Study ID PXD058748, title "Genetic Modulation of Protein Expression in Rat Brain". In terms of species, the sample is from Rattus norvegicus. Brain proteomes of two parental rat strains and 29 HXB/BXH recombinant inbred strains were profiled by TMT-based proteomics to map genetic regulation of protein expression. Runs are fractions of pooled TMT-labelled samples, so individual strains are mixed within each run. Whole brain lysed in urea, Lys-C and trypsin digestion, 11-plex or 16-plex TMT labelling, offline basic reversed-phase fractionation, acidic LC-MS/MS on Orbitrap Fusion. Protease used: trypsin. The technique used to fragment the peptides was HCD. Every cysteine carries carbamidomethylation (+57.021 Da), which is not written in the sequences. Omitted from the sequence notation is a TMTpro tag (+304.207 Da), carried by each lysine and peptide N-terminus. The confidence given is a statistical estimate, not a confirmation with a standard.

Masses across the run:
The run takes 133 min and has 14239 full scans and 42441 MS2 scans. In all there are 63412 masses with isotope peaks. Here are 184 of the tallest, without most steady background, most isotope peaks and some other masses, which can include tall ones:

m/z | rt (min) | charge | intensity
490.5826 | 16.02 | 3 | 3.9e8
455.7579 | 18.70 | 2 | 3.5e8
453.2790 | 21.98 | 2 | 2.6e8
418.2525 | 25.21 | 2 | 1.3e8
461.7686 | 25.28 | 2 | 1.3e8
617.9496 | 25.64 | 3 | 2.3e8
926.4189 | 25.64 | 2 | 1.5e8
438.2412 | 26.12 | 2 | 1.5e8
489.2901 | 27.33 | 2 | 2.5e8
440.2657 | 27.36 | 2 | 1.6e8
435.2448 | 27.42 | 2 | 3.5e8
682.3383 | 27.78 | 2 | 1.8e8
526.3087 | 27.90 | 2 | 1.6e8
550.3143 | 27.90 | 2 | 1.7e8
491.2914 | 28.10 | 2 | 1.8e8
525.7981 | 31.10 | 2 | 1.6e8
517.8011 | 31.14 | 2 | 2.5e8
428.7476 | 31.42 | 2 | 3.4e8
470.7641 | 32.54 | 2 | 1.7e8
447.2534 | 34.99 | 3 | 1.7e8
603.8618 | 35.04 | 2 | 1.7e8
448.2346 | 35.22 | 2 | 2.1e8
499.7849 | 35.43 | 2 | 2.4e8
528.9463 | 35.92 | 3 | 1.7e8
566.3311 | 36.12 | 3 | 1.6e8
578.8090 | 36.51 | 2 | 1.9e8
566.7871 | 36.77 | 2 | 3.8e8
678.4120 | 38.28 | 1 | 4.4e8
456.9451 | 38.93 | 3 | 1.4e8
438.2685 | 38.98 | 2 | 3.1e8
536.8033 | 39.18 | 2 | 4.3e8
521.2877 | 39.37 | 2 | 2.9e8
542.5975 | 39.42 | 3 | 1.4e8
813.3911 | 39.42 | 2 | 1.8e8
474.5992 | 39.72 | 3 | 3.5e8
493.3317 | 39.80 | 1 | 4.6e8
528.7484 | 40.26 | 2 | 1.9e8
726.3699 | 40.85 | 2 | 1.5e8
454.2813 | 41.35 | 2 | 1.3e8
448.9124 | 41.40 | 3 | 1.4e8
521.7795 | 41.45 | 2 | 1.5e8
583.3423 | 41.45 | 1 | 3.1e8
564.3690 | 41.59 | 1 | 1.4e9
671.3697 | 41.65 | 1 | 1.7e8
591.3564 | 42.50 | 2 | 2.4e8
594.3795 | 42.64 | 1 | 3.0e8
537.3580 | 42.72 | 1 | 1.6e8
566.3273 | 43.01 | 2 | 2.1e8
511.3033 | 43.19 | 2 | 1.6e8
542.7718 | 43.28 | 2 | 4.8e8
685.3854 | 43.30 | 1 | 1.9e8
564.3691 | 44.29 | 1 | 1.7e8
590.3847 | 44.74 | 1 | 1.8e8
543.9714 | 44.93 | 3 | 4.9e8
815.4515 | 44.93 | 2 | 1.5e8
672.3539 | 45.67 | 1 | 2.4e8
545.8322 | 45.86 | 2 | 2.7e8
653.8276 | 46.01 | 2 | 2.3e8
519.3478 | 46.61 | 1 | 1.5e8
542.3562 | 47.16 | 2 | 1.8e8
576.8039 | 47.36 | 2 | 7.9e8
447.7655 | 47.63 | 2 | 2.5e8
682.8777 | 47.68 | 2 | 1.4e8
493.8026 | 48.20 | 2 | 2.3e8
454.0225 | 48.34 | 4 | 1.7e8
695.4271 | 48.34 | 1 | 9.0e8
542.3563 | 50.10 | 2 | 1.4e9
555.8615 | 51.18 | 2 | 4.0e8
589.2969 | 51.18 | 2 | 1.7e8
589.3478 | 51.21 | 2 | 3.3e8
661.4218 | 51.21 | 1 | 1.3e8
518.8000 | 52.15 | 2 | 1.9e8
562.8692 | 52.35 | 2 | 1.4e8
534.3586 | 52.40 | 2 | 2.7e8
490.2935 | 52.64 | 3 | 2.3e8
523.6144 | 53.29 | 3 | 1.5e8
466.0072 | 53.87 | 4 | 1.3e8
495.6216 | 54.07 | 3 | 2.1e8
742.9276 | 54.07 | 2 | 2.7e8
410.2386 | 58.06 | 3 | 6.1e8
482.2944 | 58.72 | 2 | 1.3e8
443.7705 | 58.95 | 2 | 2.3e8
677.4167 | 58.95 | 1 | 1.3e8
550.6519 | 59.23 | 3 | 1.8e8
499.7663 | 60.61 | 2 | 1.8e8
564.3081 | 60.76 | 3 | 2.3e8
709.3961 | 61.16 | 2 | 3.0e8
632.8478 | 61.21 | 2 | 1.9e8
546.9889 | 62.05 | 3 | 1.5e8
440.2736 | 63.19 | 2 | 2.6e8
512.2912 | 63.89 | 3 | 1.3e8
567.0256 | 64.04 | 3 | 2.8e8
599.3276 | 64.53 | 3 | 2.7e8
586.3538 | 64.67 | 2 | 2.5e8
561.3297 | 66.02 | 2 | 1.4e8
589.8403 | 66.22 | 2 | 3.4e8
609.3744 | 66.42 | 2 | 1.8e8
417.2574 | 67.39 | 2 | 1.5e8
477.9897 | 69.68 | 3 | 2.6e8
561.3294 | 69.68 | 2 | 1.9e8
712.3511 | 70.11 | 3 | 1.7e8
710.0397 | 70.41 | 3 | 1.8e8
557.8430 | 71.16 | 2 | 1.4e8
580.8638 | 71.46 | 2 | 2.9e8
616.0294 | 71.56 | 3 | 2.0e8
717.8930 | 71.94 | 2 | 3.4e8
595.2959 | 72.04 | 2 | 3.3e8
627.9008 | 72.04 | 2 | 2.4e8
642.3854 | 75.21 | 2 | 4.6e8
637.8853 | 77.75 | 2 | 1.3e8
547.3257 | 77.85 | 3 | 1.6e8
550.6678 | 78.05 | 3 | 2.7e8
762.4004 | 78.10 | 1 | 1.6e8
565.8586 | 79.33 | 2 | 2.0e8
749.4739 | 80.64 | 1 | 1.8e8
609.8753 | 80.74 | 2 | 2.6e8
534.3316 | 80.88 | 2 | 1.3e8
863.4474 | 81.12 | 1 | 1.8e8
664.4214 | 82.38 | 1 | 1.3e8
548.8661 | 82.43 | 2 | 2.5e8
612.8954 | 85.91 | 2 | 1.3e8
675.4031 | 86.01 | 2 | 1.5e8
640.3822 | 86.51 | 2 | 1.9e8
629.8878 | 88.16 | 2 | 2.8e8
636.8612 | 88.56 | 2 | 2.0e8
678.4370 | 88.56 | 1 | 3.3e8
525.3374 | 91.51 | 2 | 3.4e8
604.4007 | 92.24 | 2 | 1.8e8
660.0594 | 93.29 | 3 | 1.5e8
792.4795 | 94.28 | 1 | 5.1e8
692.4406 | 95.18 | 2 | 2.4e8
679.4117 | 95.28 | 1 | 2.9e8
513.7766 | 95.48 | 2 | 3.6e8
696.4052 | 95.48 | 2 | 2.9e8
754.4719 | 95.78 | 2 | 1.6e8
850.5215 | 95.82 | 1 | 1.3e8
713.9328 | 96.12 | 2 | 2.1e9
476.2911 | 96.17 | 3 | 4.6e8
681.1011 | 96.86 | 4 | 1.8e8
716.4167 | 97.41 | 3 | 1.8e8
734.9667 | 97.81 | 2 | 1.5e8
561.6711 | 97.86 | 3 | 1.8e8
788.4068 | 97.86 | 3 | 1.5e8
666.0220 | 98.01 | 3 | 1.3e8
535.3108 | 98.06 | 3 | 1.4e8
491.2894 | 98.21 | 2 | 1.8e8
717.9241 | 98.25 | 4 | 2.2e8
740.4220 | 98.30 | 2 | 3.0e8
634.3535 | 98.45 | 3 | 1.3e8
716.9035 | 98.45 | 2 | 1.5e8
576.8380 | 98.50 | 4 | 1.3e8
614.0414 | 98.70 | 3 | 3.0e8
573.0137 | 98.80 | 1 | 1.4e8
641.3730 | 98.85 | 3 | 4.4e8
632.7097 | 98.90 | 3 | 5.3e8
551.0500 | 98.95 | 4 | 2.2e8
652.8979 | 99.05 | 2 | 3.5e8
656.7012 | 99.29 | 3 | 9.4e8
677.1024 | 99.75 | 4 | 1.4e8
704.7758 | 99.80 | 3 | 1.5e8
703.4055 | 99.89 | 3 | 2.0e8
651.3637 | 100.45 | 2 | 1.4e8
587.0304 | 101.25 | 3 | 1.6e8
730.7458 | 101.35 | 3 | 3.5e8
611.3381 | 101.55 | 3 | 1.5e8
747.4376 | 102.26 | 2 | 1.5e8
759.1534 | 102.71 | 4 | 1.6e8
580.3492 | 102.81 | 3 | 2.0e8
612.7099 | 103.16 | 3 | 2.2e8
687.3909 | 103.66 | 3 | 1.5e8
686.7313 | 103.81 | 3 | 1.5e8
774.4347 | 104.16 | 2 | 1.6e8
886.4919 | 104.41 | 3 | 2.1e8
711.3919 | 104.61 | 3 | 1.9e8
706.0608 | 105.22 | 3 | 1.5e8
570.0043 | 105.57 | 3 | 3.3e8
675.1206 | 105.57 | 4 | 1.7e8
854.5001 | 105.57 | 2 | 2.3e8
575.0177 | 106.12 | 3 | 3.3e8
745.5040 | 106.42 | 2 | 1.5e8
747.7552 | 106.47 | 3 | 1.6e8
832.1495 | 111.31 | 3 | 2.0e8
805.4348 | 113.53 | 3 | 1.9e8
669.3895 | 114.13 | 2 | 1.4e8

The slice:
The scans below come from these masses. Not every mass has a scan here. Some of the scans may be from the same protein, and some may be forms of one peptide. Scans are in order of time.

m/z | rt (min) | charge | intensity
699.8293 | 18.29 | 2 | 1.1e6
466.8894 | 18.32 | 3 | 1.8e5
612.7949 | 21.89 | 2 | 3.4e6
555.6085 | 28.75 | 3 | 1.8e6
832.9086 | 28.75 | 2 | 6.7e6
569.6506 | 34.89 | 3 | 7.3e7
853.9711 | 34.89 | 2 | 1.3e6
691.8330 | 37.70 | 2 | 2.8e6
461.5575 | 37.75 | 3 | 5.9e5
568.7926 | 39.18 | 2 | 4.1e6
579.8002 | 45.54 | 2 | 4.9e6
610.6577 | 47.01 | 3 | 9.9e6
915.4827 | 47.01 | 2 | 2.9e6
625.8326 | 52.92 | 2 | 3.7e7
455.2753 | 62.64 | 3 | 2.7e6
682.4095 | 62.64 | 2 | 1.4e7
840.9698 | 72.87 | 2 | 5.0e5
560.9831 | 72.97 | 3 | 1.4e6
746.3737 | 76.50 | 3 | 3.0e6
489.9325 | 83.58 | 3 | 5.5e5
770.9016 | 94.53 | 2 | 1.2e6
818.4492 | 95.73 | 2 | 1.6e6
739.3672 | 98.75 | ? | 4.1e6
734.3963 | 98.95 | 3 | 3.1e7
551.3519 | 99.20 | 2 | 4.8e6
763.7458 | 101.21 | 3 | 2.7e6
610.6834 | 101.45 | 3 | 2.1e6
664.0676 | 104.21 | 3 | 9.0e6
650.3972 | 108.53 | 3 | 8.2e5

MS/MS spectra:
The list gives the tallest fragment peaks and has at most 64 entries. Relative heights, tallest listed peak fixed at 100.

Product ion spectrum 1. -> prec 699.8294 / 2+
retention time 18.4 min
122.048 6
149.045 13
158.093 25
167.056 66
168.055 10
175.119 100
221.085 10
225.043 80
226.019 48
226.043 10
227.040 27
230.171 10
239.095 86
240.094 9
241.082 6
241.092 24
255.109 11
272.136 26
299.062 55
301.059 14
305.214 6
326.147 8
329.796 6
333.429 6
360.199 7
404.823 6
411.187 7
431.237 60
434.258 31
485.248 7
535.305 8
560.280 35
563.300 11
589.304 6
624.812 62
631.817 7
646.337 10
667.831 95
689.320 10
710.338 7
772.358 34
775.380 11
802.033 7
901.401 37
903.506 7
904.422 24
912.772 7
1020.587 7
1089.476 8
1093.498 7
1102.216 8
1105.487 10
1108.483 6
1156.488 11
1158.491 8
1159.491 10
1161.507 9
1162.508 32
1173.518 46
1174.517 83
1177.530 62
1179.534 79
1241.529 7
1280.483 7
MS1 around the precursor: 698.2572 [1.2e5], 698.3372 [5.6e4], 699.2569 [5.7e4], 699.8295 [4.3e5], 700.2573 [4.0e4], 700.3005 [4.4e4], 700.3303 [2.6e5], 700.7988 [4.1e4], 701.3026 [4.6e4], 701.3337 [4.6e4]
Match: EEM[Oxidation]EEAANR
Probability: 99%
Competing matches: n/a
From: Rho GTPase-activating protein 44 (Arhgap44, F1LQX4)
Fragment assignments: 158.093 is y1-NH3; 175.119 is y1; 272.136 is y2-NH3; 305.214 is whole tag; 360.199 is y3; 431.237 is y4; 434.258 is b1; 535.305 is a2; 560.280 is y5; 563.300 is b2; 646.337 is b3-CH4SO; 667.831 is precursor-CH4SO++; 689.320 is y6; 710.338 is b3; 772.358 is y7-CH4SO; 775.380 is b4-CH4SO; 901.401 is y8-CH4SO; 904.422 is b5-CH4SO

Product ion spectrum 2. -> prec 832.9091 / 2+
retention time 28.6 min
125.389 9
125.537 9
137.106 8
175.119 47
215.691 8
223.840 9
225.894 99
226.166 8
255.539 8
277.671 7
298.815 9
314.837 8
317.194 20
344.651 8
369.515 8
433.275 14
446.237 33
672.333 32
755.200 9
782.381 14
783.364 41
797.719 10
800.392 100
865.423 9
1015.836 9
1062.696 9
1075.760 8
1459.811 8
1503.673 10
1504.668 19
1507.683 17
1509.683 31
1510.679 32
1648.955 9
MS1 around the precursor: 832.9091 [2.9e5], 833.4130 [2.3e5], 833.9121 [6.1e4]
Match: QESTDQPEEAAR
Probability: 99%
Competing matches: n/a
From: Spectrin, beta, non-erythrocytic 4 (Sptbn4, A0A0G2K677)
Fragment assignments: 175.119 is y1; 317.194 is y3; 433.275 is b1; 446.237 is y4; 672.333 is y6; 782.381 is y7-H2O; 783.364 is y7-NH3; 800.392 is y7; 865.423 is b5

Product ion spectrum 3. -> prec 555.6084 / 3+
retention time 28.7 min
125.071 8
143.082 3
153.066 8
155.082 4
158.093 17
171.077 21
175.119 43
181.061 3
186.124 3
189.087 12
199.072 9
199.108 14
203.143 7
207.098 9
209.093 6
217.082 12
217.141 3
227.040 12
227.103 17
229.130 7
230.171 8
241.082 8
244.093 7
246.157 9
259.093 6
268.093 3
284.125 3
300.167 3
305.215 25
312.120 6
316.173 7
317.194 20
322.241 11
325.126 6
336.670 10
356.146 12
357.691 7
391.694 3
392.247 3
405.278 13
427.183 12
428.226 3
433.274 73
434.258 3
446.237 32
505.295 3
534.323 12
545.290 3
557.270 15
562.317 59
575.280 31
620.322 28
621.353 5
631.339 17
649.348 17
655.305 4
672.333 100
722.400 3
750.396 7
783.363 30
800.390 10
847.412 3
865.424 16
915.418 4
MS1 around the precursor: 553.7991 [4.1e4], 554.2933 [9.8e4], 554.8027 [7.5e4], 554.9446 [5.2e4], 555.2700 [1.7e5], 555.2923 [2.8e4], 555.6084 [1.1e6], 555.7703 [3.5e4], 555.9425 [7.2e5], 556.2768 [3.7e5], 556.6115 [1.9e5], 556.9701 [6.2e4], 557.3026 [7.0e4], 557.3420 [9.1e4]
The same neutral mass as scan 2, at another charge and at about the same time. Recurring here: scan 2's b1, b5, y1, y3, y4, y6 and y7.
Match: QESTDQPEEAAR
Probability: 99%
Competing matches: n/a
From: Spectrin, beta, non-erythrocytic 4 (Sptbn4, A0A0G2K677)
Fragment assignments: 143.082 is internal AA; 158.093 is y1-NH3; 171.077 is internal ST-H2O; 175.119 is y1; 189.087 is internal ST; 199.072 is internal ES-H2O; 199.108 is internal PE-CO; 209.093 is internal PE-H2O; 217.082 is internal ES; 227.103 is internal PE; 229.130 is y2-NH3; 241.082 is internal EE-H2O; 244.093 is internal DQ; 246.157 is y2; 259.093 is internal EE; 300.167 is y3-NH3; 305.215 is whole tag; 317.194 is y3; 336.670 is y6++; 356.146 is internal PEE; 391.694 is y7-H2O++; 405.278 is a1; 427.183 is internal PEEA; 428.226 is y4-H2O; 433.274 is b1; 446.237 is y4; 534.323 is a2; 545.290 is b2-NH3; 557.270 is y5-H2O; 562.317 is b2; 575.280 is y5; 621.353 is a3; 631.339 is b3-H2O; 649.348 is b3; 655.305 is y6-NH3; 672.333 is y6; 722.400 is a4; 750.396 is b4; 783.363 is y7-NH3; 800.390 is y7; 847.412 is b5-H2O; 865.424 is b5; 915.418 is y8

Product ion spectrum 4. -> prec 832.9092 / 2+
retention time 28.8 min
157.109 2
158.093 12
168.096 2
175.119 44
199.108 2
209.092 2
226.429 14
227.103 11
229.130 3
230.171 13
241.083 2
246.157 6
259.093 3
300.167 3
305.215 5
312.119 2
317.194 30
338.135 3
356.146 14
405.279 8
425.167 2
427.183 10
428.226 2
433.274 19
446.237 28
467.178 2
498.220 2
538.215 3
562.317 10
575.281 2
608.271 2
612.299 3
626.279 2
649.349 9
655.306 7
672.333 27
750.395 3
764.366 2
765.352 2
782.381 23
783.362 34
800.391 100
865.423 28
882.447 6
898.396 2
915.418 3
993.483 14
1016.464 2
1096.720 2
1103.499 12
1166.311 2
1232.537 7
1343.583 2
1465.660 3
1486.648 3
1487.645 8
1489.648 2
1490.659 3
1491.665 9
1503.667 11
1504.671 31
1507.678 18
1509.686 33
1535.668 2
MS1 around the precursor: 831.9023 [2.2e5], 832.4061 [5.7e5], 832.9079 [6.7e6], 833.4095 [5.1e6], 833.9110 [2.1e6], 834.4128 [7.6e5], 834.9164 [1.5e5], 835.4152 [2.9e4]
The same precursor as scan 2 and at about the same time. Shared peaks include scan 2's b1, b5, y1, y3, y4, y6 and y7.
Match: QESTDQPEEAAR
Probability: 99%
Competing matches: n/a
From: Spectrin, beta, non-erythrocytic 4 (Sptbn4, A0A0G2K677)
Fragment assignments: 157.109 is y1-H2O; 158.093 is y1-NH3; 175.119 is y1; 199.108 is internal PE-CO; 209.092 is internal PE-H2O; 227.103 is internal PE; 229.130 is y2-NH3; 241.083 is internal EE-H2O; 246.157 is y2; 259.093 is internal EE; 300.167 is y3-NH3; 305.215 is whole tag; 317.194 is y3; 338.135 is internal PEE-H2O; 356.146 is internal PEE; 405.279 is a1; 427.183 is internal PEEA; 428.226 is y4-H2O; 433.274 is b1; 446.237 is y4; 498.220 is internal PEEAA; 562.317 is b2; 575.281 is y5; 649.349 is b3; 655.306 is y6-NH3; 672.333 is y6; 750.395 is b4; 782.381 is y7-H2O; 783.362 is y7-NH3; 800.391 is y7; 865.423 is b5; 898.396 is y8-NH3; 915.418 is y8; 993.483 is b6; 1016.464 is y9; 1103.499 is y10; 1232.537 is y11

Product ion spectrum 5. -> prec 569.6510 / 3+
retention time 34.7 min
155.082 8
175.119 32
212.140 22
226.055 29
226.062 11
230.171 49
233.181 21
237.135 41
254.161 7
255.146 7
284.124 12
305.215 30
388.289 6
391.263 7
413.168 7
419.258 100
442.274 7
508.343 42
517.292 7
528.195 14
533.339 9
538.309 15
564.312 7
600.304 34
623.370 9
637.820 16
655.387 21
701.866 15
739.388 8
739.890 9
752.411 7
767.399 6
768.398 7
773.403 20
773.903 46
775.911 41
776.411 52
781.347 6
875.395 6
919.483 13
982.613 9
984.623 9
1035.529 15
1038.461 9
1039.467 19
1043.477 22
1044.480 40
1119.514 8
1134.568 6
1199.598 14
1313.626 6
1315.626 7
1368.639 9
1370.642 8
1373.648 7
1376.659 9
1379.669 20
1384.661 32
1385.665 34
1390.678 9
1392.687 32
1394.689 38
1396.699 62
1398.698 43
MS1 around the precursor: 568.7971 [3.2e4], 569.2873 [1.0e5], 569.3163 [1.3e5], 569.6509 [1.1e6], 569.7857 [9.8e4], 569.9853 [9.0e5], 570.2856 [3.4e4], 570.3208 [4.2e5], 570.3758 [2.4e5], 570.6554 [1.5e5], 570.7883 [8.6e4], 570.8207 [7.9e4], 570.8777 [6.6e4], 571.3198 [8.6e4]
Match: NPRPGEEDGK
Probability: 99%
Competing matches: n/a
From: Guanylate kinase (Guk1, A6HEY0)
Fragment assignments: 305.215 is whole tag; 391.263 is a1; 419.258 is b1; 508.343 is y2; 600.304 is b8++; 623.370 is y3; 655.387 is b3-NH3; 752.411 is y4; 1035.529 is y7; 1199.598 is b8

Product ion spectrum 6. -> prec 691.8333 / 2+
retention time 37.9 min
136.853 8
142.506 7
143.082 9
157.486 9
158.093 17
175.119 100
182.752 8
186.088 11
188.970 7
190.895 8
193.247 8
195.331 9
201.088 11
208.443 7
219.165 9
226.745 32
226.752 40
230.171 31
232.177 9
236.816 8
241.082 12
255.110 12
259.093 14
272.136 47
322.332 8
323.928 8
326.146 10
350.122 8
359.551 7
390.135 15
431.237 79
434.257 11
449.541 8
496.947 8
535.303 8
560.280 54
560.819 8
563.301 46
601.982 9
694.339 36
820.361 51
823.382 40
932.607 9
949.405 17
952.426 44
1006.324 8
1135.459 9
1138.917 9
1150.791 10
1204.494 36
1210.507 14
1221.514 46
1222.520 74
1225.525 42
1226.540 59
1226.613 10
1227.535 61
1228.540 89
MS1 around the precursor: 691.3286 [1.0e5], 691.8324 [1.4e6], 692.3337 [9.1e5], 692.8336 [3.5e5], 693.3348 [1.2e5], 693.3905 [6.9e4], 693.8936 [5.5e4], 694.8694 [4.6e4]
Compared with scan 1, the neutral mass is about 15.99 Da lighter. Recurring here: that scan's b1, b2, y1, y4 and y5. Shifted by that mass: that scan's b3 to 694.339.
Match: EEMEEAANR
Probability: 99%
Competing matches: n/a
From: Rho GTPase-activating protein 44 (Arhgap44, F1LQX4)
Fragment assignments: 158.093 is y1-NH3; 175.119 is y1; 272.136 is y2-NH3; 390.135 is internal EME; 431.237 is y4; 434.257 is b1; 535.303 is a2; 560.280 is y5; 563.301 is b2; 694.339 is b3; 820.361 is y7; 823.382 is b4; 949.405 is y8; 952.426 is b5

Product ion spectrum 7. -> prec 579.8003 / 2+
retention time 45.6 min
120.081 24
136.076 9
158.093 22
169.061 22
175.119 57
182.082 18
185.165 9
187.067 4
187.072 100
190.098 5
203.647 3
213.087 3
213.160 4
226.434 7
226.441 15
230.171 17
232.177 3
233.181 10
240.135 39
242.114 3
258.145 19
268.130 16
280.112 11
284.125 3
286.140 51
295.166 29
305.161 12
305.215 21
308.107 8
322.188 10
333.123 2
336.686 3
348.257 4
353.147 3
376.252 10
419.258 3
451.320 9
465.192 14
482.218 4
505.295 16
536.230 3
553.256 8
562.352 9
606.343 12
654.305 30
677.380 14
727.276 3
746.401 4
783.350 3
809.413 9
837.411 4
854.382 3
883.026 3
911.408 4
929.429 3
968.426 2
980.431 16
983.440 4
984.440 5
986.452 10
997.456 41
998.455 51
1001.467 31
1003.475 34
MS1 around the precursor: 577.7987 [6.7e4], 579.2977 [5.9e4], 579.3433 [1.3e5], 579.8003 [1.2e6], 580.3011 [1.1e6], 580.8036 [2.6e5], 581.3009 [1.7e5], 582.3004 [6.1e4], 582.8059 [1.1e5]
Match: AETACFR
Probability: 99%
Competing matches: n/a
From: Serine/threonine-protein kinase MRCK beta (Cdc42bpb, Q7TT49) (or a close relative)
Fragment assignments: 120.081 is F immonium; 158.093 is y1-NH3; 175.119 is y1; 305.161 is y2-NH3; 305.215 is whole tag; 322.188 is y2; 333.123 is internal TAC; 348.257 is a1; 376.252 is b1; 465.192 is y3-NH3; 482.218 is y3; 505.295 is b2; 536.230 is y4-NH3; 553.256 is y4; 606.343 is b3; 654.305 is y5; 677.380 is b4; 783.350 is y6; 809.413 is a5; 837.411 is b5

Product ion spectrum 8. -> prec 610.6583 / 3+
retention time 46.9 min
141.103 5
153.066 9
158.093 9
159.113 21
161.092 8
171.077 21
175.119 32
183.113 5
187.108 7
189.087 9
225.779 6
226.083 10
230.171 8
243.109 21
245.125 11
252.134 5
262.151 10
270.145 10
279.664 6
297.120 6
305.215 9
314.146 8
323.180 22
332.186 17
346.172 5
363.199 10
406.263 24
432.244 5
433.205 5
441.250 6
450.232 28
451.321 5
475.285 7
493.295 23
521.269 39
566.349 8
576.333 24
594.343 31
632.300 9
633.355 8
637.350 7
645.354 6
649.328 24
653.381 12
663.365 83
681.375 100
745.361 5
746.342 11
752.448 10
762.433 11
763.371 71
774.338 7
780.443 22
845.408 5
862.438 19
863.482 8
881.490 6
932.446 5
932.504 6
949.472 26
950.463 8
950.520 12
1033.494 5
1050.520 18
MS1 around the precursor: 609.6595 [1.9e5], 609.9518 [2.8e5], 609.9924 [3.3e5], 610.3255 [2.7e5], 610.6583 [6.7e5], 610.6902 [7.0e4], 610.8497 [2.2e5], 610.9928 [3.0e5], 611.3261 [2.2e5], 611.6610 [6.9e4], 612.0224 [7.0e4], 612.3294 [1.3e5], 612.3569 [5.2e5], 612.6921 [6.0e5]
Match: TSTSVTSVNQASTSR
Probability: 99%
Competing matches: n/a
From: Gamma-aminobutyric acid type B receptor subunit 2 (Gabbr2, O88871)
Fragment assignments: 158.093 is y1-NH3; 159.113 is internal SV-CO; 161.092 is internal ST-CO; 171.077 is internal ST-H2O; 175.119 is y1; 187.108 is internal SV; 189.087 is internal ST; 243.109 is internal NQ; 245.125 is y2-NH3; 252.134 is y5-H2O++; 262.151 is y2; 305.215 is whole tag; 314.146 is internal NQA; 346.172 is y3-NH3; 363.199 is y3; 406.263 is b1; 433.205 is y4-NH3; 450.232 is y4; 475.285 is b2-H2O; 493.295 is b2; 521.269 is y5; 566.349 is a3; 576.333 is b3-H2O; 594.343 is b3; 632.300 is y6-NH3; 649.328 is y6; 653.381 is a4; 663.365 is b4-H2O; 681.375 is b4; 745.361 is y7-H2O; 746.342 is y7-NH3; 752.448 is a5; 762.433 is b5-H2O; 763.371 is y7; 780.443 is b5; 845.408 is y8-NH3; 862.438 is y8; 863.482 is b6-H2O; 881.490 is b6; 932.446 is y9-NH3; 949.472 is y9; 950.520 is b7-H2O; 1033.494 is y10-NH3; 1050.520 is y10

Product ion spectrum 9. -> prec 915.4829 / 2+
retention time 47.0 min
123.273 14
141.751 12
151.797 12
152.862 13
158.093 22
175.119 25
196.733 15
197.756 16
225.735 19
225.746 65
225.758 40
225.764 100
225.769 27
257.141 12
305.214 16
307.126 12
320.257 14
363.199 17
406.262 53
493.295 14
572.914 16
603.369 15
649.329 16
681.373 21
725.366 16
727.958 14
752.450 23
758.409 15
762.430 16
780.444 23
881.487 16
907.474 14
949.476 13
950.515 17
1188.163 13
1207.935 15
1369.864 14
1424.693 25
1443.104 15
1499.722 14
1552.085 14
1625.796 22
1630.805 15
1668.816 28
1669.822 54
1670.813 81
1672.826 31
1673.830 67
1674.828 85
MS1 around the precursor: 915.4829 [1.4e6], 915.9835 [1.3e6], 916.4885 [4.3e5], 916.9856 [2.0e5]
Same neutral mass as scan 8, in a different charge state and at about the same time. Shared peaks include scan 8's b2, b4, b5, b6, y1, y3, y6 and y9.
Match: TSTSVTSVNQASTSR
Probability: 99%
Competing matches: n/a
From: Gamma-aminobutyric acid type B receptor subunit 2 (Gabbr2, O88871)
Fragment assignments: 158.093 is y1-NH3; 175.119 is y1; 305.214 is whole tag; 363.199 is y3; 406.262 is b1; 493.295 is b2; 649.329 is y6; 681.373 is b4; 752.450 is a5; 762.430 is b5-H2O; 780.444 is b5; 881.487 is b6; 949.476 is y9; 950.515 is b7-H2O; 1424.693 is y14

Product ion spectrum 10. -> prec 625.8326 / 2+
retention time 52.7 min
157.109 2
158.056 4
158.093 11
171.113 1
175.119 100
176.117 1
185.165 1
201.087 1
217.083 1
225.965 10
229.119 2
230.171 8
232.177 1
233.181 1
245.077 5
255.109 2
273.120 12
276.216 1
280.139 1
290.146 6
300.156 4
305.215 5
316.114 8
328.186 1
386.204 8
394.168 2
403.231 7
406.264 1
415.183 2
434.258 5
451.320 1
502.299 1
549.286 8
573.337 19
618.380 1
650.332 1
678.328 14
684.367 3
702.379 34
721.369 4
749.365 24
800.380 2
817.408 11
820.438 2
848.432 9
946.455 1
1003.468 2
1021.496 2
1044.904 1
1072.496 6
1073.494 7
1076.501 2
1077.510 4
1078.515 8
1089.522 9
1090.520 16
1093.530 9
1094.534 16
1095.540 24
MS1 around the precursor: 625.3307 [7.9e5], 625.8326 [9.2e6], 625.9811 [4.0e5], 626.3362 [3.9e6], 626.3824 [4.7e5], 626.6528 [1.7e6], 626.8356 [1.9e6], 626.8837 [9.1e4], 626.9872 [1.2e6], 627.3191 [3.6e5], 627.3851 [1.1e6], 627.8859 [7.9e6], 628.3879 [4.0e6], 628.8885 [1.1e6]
Match: EDEAVLDR
Probability: 99%
Competing matches: n/a
From: Isoform 3 of Electrogenic sodium bicarbonate cotransporter 1 (Slc4a4, Q9JI66-3) (or a close relative)
Fragment assignments: 157.109 is y1-H2O; 158.093 is y1-NH3; 171.113 is internal AV; 175.119 is y1; 201.087 is internal EA; 217.083 is internal DE-CO; 229.119 is internal LD; 245.077 is internal DE; 273.120 is y2-NH3; 290.146 is y2; 300.156 is internal EAV; 305.215 is whole tag; 316.114 is internal DEA; 328.186 is internal VLD; 386.204 is y3-NH3; 403.231 is y3; 406.264 is a1; 415.183 is internal DEAV; 434.258 is b1; 502.299 is y4; 549.286 is b2; 573.337 is y5; 650.332 is a3; 678.328 is b3; 684.367 is y6-H2O; 702.379 is y6; 721.369 is a4; 749.365 is b4; 800.380 is y7-NH3; 817.408 is y7; 820.438 is a5; 848.432 is b5

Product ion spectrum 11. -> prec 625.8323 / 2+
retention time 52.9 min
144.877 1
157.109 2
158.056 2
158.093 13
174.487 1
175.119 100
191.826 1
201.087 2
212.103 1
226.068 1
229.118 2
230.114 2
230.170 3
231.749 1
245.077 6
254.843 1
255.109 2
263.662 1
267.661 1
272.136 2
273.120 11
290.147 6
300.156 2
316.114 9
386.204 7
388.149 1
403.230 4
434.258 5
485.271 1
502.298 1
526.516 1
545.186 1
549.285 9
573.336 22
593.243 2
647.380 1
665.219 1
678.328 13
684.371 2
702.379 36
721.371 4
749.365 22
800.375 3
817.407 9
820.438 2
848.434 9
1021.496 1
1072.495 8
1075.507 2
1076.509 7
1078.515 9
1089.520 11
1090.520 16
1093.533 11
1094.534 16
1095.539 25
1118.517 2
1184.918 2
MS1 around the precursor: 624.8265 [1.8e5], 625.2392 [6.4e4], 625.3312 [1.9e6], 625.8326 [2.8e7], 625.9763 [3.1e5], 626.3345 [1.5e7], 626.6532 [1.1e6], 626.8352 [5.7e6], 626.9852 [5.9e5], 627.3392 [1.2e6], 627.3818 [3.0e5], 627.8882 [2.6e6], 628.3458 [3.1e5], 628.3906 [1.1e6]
Same precursor as scan 10 and at about the same time. The peaks in common include that scan's b5, y1, y2, y3, y4, y5, y6 and y7.
Match: EDEAVLDR
Probability: 99%
Competing matches: n/a
From: Isoform 3 of Electrogenic sodium bicarbonate cotransporter 1 (Slc4a4, Q9JI66-3) (or a close relative)
Fragment assignments: 157.109 is y1-H2O; 158.093 is y1-NH3; 175.119 is y1; 201.087 is internal EA; 229.118 is internal LD; 245.077 is internal DE; 272.136 is y2-H2O; 273.120 is y2-NH3; 290.147 is y2; 300.156 is internal EAV; 316.114 is internal DEA; 386.204 is y3-NH3; 403.230 is y3; 434.258 is b1; 485.271 is y4-NH3; 502.298 is y4; 549.285 is b2; 573.336 is y5; 678.328 is b3; 684.371 is y6-H2O; 702.379 is y6; 721.371 is a4; 749.365 is b4; 800.375 is y7-NH3; 817.407 is y7; 820.438 is a5; 848.434 is b5

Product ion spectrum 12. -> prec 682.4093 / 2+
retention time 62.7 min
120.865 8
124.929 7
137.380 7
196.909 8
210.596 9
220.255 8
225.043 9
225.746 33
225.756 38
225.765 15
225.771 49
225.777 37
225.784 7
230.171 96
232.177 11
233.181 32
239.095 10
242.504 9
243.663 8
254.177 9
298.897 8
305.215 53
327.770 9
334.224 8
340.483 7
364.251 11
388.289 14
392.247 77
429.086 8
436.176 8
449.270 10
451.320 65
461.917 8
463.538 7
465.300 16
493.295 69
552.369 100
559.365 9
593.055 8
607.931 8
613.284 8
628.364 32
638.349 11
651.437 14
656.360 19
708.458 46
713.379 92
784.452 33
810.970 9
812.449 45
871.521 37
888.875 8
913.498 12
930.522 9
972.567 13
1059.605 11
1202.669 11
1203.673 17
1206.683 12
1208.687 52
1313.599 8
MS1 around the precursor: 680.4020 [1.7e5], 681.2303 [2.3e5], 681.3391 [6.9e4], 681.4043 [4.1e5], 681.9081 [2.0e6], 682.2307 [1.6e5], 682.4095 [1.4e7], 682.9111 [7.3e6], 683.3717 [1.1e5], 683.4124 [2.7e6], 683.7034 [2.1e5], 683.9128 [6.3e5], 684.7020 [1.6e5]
Match: STYGVTK
Probability: 99%
Competing matches: n/a
From: Heterogeneous nuclear ribonucleoprotein U-like protein 2 (Hnrnpul2, A6HZV0)
Fragment assignments: 305.215 is whole tag; 364.251 is a1; 392.247 is b1; 451.320 is y1; 465.300 is a2; 493.295 is b2; 552.369 is y2; 628.364 is a3; 638.349 is b3-H2O; 651.437 is y3; 656.360 is b3; 708.458 is y4; 713.379 is b4; 784.452 is a5; 812.449 is b5; 871.521 is y5; 913.498 is b6; 972.567 is y6

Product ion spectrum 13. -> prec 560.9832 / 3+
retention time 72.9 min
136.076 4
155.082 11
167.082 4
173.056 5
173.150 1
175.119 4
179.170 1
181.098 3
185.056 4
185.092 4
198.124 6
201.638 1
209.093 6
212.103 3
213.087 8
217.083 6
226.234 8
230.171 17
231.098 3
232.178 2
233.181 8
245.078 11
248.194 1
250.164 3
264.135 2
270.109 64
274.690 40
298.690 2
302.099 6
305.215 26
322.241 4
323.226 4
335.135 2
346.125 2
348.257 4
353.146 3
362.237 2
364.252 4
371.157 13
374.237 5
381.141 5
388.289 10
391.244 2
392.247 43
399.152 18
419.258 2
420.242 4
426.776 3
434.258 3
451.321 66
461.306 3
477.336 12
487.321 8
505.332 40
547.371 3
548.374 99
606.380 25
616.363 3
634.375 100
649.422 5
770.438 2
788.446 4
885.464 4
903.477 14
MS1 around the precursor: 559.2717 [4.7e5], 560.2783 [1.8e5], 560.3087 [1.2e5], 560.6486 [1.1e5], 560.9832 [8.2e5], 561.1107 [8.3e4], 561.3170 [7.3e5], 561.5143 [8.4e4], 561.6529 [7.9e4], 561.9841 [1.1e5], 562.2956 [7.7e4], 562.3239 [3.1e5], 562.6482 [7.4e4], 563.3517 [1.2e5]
Match: SLEPGDETPK
Probability: 99%
Competing matches: n/a
From: Protein PRRC2A (Prrc2a, Q6MG48)
Fragment assignments: 155.082 is internal PG; 173.056 is internal GD; 213.087 is internal ET-H2O; 217.083 is internal DE-CO; 231.098 is internal ET; 245.078 is internal DE; 270.109 is internal PGD; 274.690 is y2++; 302.099 is internal GDE; 305.215 is whole tag; 346.125 is internal DET; 364.252 is a1; 392.247 is b1; 399.152 is internal EPGD; 451.321 is y1; 477.336 is a2; 487.321 is b2-H2O; 505.332 is b2; 548.374 is y2; 606.380 is a3; 616.363 is b3-H2O; 634.375 is b3; 649.422 is y3; 770.438 is b5-H2O; 788.446 is b5; 885.464 is b6-H2O; 903.477 is b6

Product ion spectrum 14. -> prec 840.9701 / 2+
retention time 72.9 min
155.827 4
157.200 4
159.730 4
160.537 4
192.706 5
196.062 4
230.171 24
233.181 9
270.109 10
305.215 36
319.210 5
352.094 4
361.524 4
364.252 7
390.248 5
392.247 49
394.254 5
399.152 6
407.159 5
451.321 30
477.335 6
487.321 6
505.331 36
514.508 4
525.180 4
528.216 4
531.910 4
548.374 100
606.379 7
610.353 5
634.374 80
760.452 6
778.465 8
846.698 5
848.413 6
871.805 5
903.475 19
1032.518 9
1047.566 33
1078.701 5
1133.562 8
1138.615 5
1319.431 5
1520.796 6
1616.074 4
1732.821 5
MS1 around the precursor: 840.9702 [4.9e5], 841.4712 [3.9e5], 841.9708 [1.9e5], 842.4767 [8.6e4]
Same neutral mass as scan 13, in a different charge state and at about the same time. The peaks in common include that scan's b1, b2, b3, b6, y1 and y2.
Match: SLEPGDETPK
Probability: 99%
Competing matches: n/a
From: Protein PRRC2A (Prrc2a, Q6MG48)
Fragment assignments: 270.109 is internal PGD; 305.215 is whole tag; 364.252 is a1; 392.247 is b1; 399.152 is internal EPGD; 451.321 is y1; 477.335 is a2; 487.321 is b2-H2O; 505.331 is b2; 548.374 is y2; 606.379 is a3; 634.374 is b3; 760.452 is y4-H2O; 778.465 is y4; 903.475 is b6; 1032.518 is b7; 1047.566 is y7; 1133.562 is b8

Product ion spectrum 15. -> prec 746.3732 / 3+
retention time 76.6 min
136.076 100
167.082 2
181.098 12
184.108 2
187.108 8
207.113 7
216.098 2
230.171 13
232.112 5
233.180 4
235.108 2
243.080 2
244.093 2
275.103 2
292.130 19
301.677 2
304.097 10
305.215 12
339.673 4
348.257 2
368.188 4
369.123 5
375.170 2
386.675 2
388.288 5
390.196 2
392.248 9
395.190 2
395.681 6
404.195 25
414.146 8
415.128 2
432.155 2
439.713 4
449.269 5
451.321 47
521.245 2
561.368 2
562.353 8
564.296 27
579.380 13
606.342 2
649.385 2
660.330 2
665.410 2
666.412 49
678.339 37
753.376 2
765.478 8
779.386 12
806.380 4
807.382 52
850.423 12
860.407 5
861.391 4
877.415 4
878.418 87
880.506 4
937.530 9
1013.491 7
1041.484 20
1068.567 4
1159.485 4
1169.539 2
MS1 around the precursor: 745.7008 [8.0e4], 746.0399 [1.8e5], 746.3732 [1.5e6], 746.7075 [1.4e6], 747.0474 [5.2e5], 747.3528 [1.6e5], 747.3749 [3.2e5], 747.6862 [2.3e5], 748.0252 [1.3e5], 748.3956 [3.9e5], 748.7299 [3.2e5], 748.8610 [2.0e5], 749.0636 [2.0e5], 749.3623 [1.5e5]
Match: SGDNEAYQMGDVSQK
Probability: 99%
Competing matches: n/a
From: Single-stranded DNA-binding protein, mitochondrial (Ssbp1, P28042)
Fragment assignments: 136.076 is Y immonium; 187.108 is internal VS; 207.113 is internal AY-CO; 216.098 is internal SQ; 235.108 is internal AY; 244.093 is internal NE; 292.130 is internal YQ; 304.097 is internal MGD; 305.215 is whole tag; 392.248 is b1; 432.155 is internal QMGD; 449.269 is b2; 451.321 is y1; 561.368 is y2-H2O; 562.353 is y2-NH3; 564.296 is b3; 579.380 is y2; 649.385 is y3-NH3; 660.330 is b4-H2O; 666.412 is y3; 678.339 is b4; 765.478 is y4; 779.386 is a5; 807.382 is b5; 850.423 is a6; 860.407 is b6-H2O; 861.391 is b6-NH3; 878.418 is b6; 880.506 is y5; 937.530 is y6; 1013.491 is a7; 1041.484 is b7; 1068.567 is y7; 1169.539 is b8

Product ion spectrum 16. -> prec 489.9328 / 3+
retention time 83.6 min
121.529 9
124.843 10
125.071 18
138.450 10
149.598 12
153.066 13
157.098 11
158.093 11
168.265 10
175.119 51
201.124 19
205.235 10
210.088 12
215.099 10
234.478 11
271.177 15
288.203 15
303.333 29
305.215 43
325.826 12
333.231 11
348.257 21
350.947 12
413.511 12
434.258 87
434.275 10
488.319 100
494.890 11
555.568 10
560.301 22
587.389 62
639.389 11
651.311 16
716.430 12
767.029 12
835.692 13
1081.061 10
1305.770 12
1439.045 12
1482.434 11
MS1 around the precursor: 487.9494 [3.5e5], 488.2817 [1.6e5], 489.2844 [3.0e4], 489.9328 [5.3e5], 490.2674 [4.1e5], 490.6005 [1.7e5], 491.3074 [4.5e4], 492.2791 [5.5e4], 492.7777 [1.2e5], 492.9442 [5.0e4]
Match: EGCTEVSLLR
Probability: 99%
Competing matches: n/a
From: Heterogeneous nuclear ribonucleoprotein U-like protein 2 (Hnrnpul2, A6HZV0)
Fragment assignments: 158.093 is y1-NH3; 175.119 is y1; 201.124 is internal SL; 271.177 is y2-NH3; 288.203 is y2; 305.215 is whole tag; 434.258 is b1; 488.319 is y4; 587.389 is y5; 651.311 is b3; 716.430 is y6

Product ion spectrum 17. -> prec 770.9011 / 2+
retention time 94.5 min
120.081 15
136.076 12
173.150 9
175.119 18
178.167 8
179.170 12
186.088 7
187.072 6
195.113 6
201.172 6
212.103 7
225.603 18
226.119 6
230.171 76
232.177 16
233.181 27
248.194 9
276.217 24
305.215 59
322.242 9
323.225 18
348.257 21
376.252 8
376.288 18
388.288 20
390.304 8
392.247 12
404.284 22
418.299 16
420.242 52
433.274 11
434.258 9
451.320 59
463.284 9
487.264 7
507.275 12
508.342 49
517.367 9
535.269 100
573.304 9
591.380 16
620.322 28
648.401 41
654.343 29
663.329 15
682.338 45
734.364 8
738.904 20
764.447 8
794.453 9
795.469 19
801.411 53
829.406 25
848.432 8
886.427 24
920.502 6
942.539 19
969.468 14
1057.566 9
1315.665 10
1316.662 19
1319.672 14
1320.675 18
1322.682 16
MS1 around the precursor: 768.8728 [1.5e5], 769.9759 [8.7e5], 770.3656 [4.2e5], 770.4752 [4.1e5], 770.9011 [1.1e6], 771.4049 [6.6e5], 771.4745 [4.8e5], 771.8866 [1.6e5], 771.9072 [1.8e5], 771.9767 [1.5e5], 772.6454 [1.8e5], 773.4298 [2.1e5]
Match: DDFFGM[Oxidation]GK
Probability: 99%
Competing matches: n/a
From: C-Jun-amino-terminal kinase-interacting protein 3 (Mapk8ip3, A6HCY7)
Fragment assignments: 120.081 is F immonium; 305.215 is whole tag; 392.247 is a1; 420.242 is b1; 451.320 is y1; 507.275 is a2; 508.342 is y2; 535.269 is b2; 591.380 is y3-CH4SO; 648.401 is y4-CH4SO; 654.343 is a3; 682.338 is b3; 738.904 is precursor-CH4SO++; 795.469 is y5-CH4SO; 801.411 is a4; 829.406 is b4; 886.427 is b5; 942.539 is y6-CH4SO; 969.468 is b6-CH4SO; 1057.566 is y7-CH4SO

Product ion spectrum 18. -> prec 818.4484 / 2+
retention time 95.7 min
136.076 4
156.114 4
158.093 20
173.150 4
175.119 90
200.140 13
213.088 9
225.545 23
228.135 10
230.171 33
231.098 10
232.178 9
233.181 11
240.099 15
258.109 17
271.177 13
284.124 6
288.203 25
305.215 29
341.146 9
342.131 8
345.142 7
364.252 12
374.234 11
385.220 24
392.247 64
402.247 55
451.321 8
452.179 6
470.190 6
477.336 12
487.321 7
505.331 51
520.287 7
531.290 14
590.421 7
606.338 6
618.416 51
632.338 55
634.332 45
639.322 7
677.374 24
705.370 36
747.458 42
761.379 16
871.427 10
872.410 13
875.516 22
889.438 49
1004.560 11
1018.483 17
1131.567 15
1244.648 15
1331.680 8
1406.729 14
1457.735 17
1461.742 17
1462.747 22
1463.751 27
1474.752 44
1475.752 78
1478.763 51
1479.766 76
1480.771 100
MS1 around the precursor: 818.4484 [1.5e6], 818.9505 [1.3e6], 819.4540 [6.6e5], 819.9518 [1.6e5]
Match: SLLEQETENLR
Probability: 99%
Competing matches: n/a
From: RB1-inducible coiled-coil protein 1 (Rb1cc1, D3ZHK4)
Fragment assignments: 158.093 is y1-NH3; 175.119 is y1; 200.140 is internal NL-CO; 213.088 is internal ET-H2O; 228.135 is internal NL; 231.098 is internal ET; 240.099 is internal EQ-H2O; 258.109 is internal EQ; 271.177 is y2-NH3; 288.203 is y2; 305.215 is whole tag; 345.142 is internal TEN; 364.252 is a1; 385.220 is y3-NH3; 392.247 is b1; 402.247 is y3; 477.336 is a2; 487.321 is b2-H2O; 505.331 is b2; 531.290 is y4; 590.421 is a3; 618.416 is b3; 632.338 is y5; 747.458 is b4; 761.379 is y6; 871.427 is y7-H2O; 872.410 is y7-NH3; 875.516 is b5; 889.438 is y7; 1004.560 is b6; 1018.483 is y8; 1131.567 is y9; 1244.648 is y10

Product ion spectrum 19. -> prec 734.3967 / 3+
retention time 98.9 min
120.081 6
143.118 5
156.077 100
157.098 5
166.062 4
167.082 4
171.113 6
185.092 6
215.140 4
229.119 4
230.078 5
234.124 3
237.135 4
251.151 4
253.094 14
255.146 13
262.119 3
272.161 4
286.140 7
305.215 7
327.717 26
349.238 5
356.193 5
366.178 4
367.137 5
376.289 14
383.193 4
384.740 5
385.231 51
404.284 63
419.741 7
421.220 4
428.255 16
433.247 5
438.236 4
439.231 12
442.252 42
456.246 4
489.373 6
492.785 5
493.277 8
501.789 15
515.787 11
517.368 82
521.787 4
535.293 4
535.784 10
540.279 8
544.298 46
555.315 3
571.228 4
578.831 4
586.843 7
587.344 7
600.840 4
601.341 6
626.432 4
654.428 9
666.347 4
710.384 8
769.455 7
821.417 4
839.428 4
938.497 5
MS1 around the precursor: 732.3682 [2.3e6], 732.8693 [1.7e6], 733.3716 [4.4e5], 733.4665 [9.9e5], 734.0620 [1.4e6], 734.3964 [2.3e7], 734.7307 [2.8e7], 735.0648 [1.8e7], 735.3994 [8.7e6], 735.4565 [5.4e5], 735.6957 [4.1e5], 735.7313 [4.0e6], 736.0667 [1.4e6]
Match: VIHNSM[Oxidation]CIAEIDLIPR
Probability: 80%
Competing matches: other (20%)
From: TGF-beta receptor type-1 (Tgfbr1, P80204), if the peptide is right
Fragment assignments: 255.146 is y2-NH3; 305.215 is whole tag; 327.717 is b3++; 376.289 is a1; 384.740 is b4++; 404.284 is b1; 419.741 is b5-NH3++; 428.255 is b5++; 489.373 is a2; 517.368 is b2; 626.432 is a3; 654.428 is b3

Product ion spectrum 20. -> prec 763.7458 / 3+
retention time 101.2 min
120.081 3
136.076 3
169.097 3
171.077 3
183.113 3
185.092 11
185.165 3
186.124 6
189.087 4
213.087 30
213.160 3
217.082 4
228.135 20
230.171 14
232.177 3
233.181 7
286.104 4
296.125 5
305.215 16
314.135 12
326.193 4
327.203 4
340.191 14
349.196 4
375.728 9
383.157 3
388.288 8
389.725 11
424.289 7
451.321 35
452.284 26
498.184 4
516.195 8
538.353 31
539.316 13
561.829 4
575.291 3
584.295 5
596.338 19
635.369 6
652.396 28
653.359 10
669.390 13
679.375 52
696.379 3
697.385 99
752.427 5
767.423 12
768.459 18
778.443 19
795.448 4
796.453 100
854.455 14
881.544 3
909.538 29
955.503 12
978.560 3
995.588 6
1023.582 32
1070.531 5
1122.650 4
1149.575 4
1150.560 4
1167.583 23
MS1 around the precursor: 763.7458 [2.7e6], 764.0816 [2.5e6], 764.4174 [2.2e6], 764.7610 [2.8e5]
Match: FSGTVLNVPDTSDNSK
Probability: 99%
Competing matches: n/a
From: Serine/threonine-protein kinase MRCK beta (Cdc42bpb, Q7TT49)
Fragment assignments: 120.081 is F immonium; 171.077 is internal TS-H2O; 185.092 is internal PD-CO; 185.165 is internal VL-CO; 189.087 is internal TS; 213.087 is internal PD; 213.160 is internal VL; 217.082 is internal DT; 228.135 is internal LN; 296.125 is internal PDT-H2O; 305.215 is whole tag; 314.135 is internal PDT; 327.203 is internal VLN; 424.289 is a1; 451.321 is y1; 452.284 is b1; 516.195 is internal PDTSD; 538.353 is y2; 539.316 is b2; 575.291 is y8-H2O++; 584.295 is y8++; 596.338 is b3; 635.369 is y3-NH3; 652.396 is y3; 669.390 is a4; 679.375 is b4-H2O; 697.385 is b4; 767.423 is y4; 768.459 is a5; 778.443 is b5-H2O; 796.453 is b5; 854.455 is y5; 881.544 is a6; 909.538 is b6; 955.503 is y6; 995.588 is a7; 1023.582 is b7; 1070.531 is y7; 1122.650 is b8; 1149.575 is y8-H2O; 1150.560 is y8-NH3; 1167.583 is y8

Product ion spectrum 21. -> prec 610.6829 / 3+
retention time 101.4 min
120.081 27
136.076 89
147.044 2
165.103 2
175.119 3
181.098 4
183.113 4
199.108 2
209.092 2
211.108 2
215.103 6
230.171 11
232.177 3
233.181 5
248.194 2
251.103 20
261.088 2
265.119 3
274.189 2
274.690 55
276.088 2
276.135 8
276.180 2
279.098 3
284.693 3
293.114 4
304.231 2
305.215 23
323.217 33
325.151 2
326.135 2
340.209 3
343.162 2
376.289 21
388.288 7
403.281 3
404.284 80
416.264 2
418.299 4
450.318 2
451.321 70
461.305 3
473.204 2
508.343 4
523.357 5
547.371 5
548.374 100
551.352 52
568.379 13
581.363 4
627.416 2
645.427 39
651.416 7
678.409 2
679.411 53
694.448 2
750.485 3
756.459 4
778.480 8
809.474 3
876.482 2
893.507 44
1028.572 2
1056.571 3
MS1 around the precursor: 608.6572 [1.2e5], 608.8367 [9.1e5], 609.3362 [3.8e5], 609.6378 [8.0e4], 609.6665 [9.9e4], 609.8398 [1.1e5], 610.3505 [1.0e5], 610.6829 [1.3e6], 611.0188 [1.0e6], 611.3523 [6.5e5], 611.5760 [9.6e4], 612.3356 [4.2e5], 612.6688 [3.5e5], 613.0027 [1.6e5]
Match: VFQVDYEPPK
Probability: 99%
Competing matches: n/a
From: Double zinc ribbon and ankyrin repeat-containing protein 1 (Dzank1, D4A039)
Fragment assignments: 120.081 is F immonium; 136.076 is Y immonium; 215.103 is internal VD; 251.103 is internal DY-CO; 265.119 is internal YE-CO; 274.690 is y2++; 276.135 is internal FQ; 279.098 is internal DY; 293.114 is internal YE; 305.215 is whole tag; 323.217 is y3++; 343.162 is internal QVD; 376.289 is a1; 404.284 is b1; 451.321 is y1; 523.357 is a2; 548.374 is y2; 551.352 is b2; 627.416 is y3-H2O; 645.427 is y3; 651.416 is a3; 679.411 is b3; 750.485 is a4; 756.459 is y4-H2O; 778.480 is b4; 876.482 is b5-NH3; 893.507 is b5; 1028.572 is a6; 1056.571 is b6

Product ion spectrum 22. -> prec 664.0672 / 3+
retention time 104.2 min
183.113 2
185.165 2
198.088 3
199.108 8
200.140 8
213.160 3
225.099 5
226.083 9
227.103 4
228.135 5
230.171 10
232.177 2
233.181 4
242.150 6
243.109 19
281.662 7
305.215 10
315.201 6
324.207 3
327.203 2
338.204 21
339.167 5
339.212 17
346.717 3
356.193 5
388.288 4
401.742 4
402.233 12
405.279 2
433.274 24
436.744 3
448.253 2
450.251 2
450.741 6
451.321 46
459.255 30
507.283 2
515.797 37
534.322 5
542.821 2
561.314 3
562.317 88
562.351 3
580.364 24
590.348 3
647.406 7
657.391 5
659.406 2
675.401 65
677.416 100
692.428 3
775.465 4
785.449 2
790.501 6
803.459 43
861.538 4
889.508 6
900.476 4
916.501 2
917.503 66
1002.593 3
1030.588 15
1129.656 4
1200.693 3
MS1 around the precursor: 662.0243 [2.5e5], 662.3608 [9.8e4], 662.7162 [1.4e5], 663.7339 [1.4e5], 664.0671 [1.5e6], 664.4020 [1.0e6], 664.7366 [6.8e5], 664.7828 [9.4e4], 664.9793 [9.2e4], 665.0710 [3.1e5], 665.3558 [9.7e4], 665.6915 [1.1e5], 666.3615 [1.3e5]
Match: QELQNLVAIPEK
Probability: 99%
Competing matches: n/a
From: bMERB domain-containing protein 1 (Bmerb1, Q5FVJ5)
Fragment assignments: 185.165 is internal LV-CO; 199.108 is internal PE-CO; 200.140 is internal NL-CO; 213.160 is internal LV; 227.103 is internal PE; 228.135 is internal NL; 242.150 is internal LQ; 243.109 is internal QN; 305.215 is whole tag; 327.203 is internal NLV; 339.212 is y3++; 356.193 is internal LQN; 405.279 is a1; 433.274 is b1; 451.321 is y1; 534.322 is a2; 562.317 is b2; 562.351 is y2-H2O; 580.364 is y2; 647.406 is a3; 657.391 is b3-H2O; 659.406 is y3-H2O; 675.401 is b3; 677.416 is y3; 775.465 is a4; 785.449 is b4-H2O; 790.501 is y4; 803.459 is b4; 861.538 is y5; 889.508 is a5; 900.476 is b5-NH3; 917.503 is b5; 1002.593 is a6; 1030.588 is b6; 1129.656 is b7; 1200.693 is b8

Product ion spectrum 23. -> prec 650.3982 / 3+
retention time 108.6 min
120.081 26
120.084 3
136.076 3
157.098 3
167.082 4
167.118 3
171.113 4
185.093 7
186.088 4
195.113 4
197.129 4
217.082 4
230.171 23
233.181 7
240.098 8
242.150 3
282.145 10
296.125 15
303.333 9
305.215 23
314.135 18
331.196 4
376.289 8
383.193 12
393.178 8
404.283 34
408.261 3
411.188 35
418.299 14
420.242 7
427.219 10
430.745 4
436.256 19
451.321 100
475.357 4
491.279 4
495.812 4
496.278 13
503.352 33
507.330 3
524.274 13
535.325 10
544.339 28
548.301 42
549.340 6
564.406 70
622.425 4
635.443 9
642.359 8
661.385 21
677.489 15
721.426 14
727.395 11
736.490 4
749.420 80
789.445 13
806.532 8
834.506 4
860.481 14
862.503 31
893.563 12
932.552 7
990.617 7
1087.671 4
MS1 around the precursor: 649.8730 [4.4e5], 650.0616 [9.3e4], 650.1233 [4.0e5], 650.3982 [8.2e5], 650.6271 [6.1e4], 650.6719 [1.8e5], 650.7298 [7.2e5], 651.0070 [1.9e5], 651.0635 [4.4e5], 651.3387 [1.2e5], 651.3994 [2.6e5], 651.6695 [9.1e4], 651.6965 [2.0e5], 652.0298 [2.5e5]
Match: MVDVIPPSEILK
Probability: 90%
Competing matches: n/a
From: Mitochondrial proton/calcium exchanger protein (Letm1, Q5XIN6)
Fragment assignments: 157.098 is internal PS-CO; 167.082 is internal PS-H2O; 167.118 is internal PP-CO; 185.093 is internal PS; 195.113 is internal PP; 217.082 is internal SE; 282.145 is internal PPS; 296.125 is internal PSE-H2O; 305.215 is whole tag; 314.135 is internal PSE; 408.261 is a1; 411.188 is internal PPSE; 427.219 is internal PSEI; 436.256 is b1; 451.321 is y1; 495.812 is y6++; 507.330 is a2; 524.274 is internal PPSEI; 535.325 is b2; 544.339 is y7++; 564.406 is y2; 677.489 is y3; 721.426 is a4; 749.420 is b4; 806.532 is y4; 834.506 is a5; 862.503 is b5; 893.563 is y5; 990.617 is y6; 1087.671 is y7

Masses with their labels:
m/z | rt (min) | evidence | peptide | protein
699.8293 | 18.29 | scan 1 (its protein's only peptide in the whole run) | EEM[Oxidation]EEAANR | Arhgap44 (rests on one peptide)
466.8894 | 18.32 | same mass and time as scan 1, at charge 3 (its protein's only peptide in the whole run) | EEM[Oxidation]EEAANR | Arhgap44 (rests on one peptide)
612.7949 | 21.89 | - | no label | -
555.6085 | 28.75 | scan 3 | QESTDQPEEAAR | Sptbn4
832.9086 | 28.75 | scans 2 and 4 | QESTDQPEEAAR | Sptbn4
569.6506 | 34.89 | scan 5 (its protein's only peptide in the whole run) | NPRPGEEDGK | Guk1 (rests on one peptide)
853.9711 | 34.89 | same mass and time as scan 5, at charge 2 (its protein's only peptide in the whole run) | NPRPGEEDGK | Guk1 (rests on one peptide)
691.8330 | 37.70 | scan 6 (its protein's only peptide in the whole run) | EEMEEAANR | Arhgap44 (rests on one peptide)
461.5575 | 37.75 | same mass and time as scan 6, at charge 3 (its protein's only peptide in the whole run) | EEMEEAANR | Arhgap44 (rests on one peptide)
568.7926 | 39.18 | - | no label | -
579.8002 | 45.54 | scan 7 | AETACFR | Cdc42bpb (or a close relative)
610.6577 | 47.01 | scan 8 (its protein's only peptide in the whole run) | TSTSVTSVNQASTSR | Gabbr2 (rests on one peptide)
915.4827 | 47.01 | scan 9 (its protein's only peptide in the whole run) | TSTSVTSVNQASTSR | Gabbr2 (rests on one peptide)
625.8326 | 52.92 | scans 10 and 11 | EDEAVLDR | Slc4a4 (or a close relative)
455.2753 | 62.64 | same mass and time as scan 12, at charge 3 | STYGVTK | Hnrnpul2
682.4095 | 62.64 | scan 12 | STYGVTK | Hnrnpul2
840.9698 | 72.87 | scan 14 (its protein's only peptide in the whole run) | SLEPGDETPK | Prrc2a (rests on one peptide)
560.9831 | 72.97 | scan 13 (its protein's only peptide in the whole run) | SLEPGDETPK | Prrc2a (rests on one peptide)
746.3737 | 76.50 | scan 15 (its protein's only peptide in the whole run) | SGDNEAYQMGDVSQK | Ssbp1 (rests on one peptide)
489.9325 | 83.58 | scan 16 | EGCTEVSLLR | Hnrnpul2
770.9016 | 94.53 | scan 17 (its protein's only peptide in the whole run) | DDFFGM[Oxidation]GK | Mapk8ip3 (rests on one peptide)
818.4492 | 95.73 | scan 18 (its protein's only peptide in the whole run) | SLLEQETENLR | Rb1cc1 (rests on one peptide)
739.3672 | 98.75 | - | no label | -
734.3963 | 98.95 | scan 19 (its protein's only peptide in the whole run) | VIHNSM[Oxidation]CIAEIDLIPR (uncertain) | Tgfbr1, if the peptide is right (rests on one peptide)
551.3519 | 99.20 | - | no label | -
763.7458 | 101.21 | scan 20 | FSGTVLNVPDTSDNSK | Cdc42bpb
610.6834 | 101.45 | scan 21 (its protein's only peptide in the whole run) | VFQVDYEPPK | Dzank1 (rests on one peptide)
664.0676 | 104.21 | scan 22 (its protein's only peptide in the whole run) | QELQNLVAIPEK | Bmerb1 (rests on one peptide)
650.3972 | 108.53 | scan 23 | MVDVIPPSEILK | Letm1

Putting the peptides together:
- Scans 7 and 20: 2 peptides of Serine/threonine-protein kinase MRCK beta (Cdc42bpb, Q7TT49). These scans cover residues 116-122 and 1531-1546 of its 1713 residues. 1 of the peptides could also come from a close relative.
- Scans 12 and 16: 2 peptides of Heterogeneous nuclear ribonucleoprotein U-like protein 2 (Hnrnpul2, A6HZV0). These scans cover residues 294-300 and 317-326 of its 758 residues.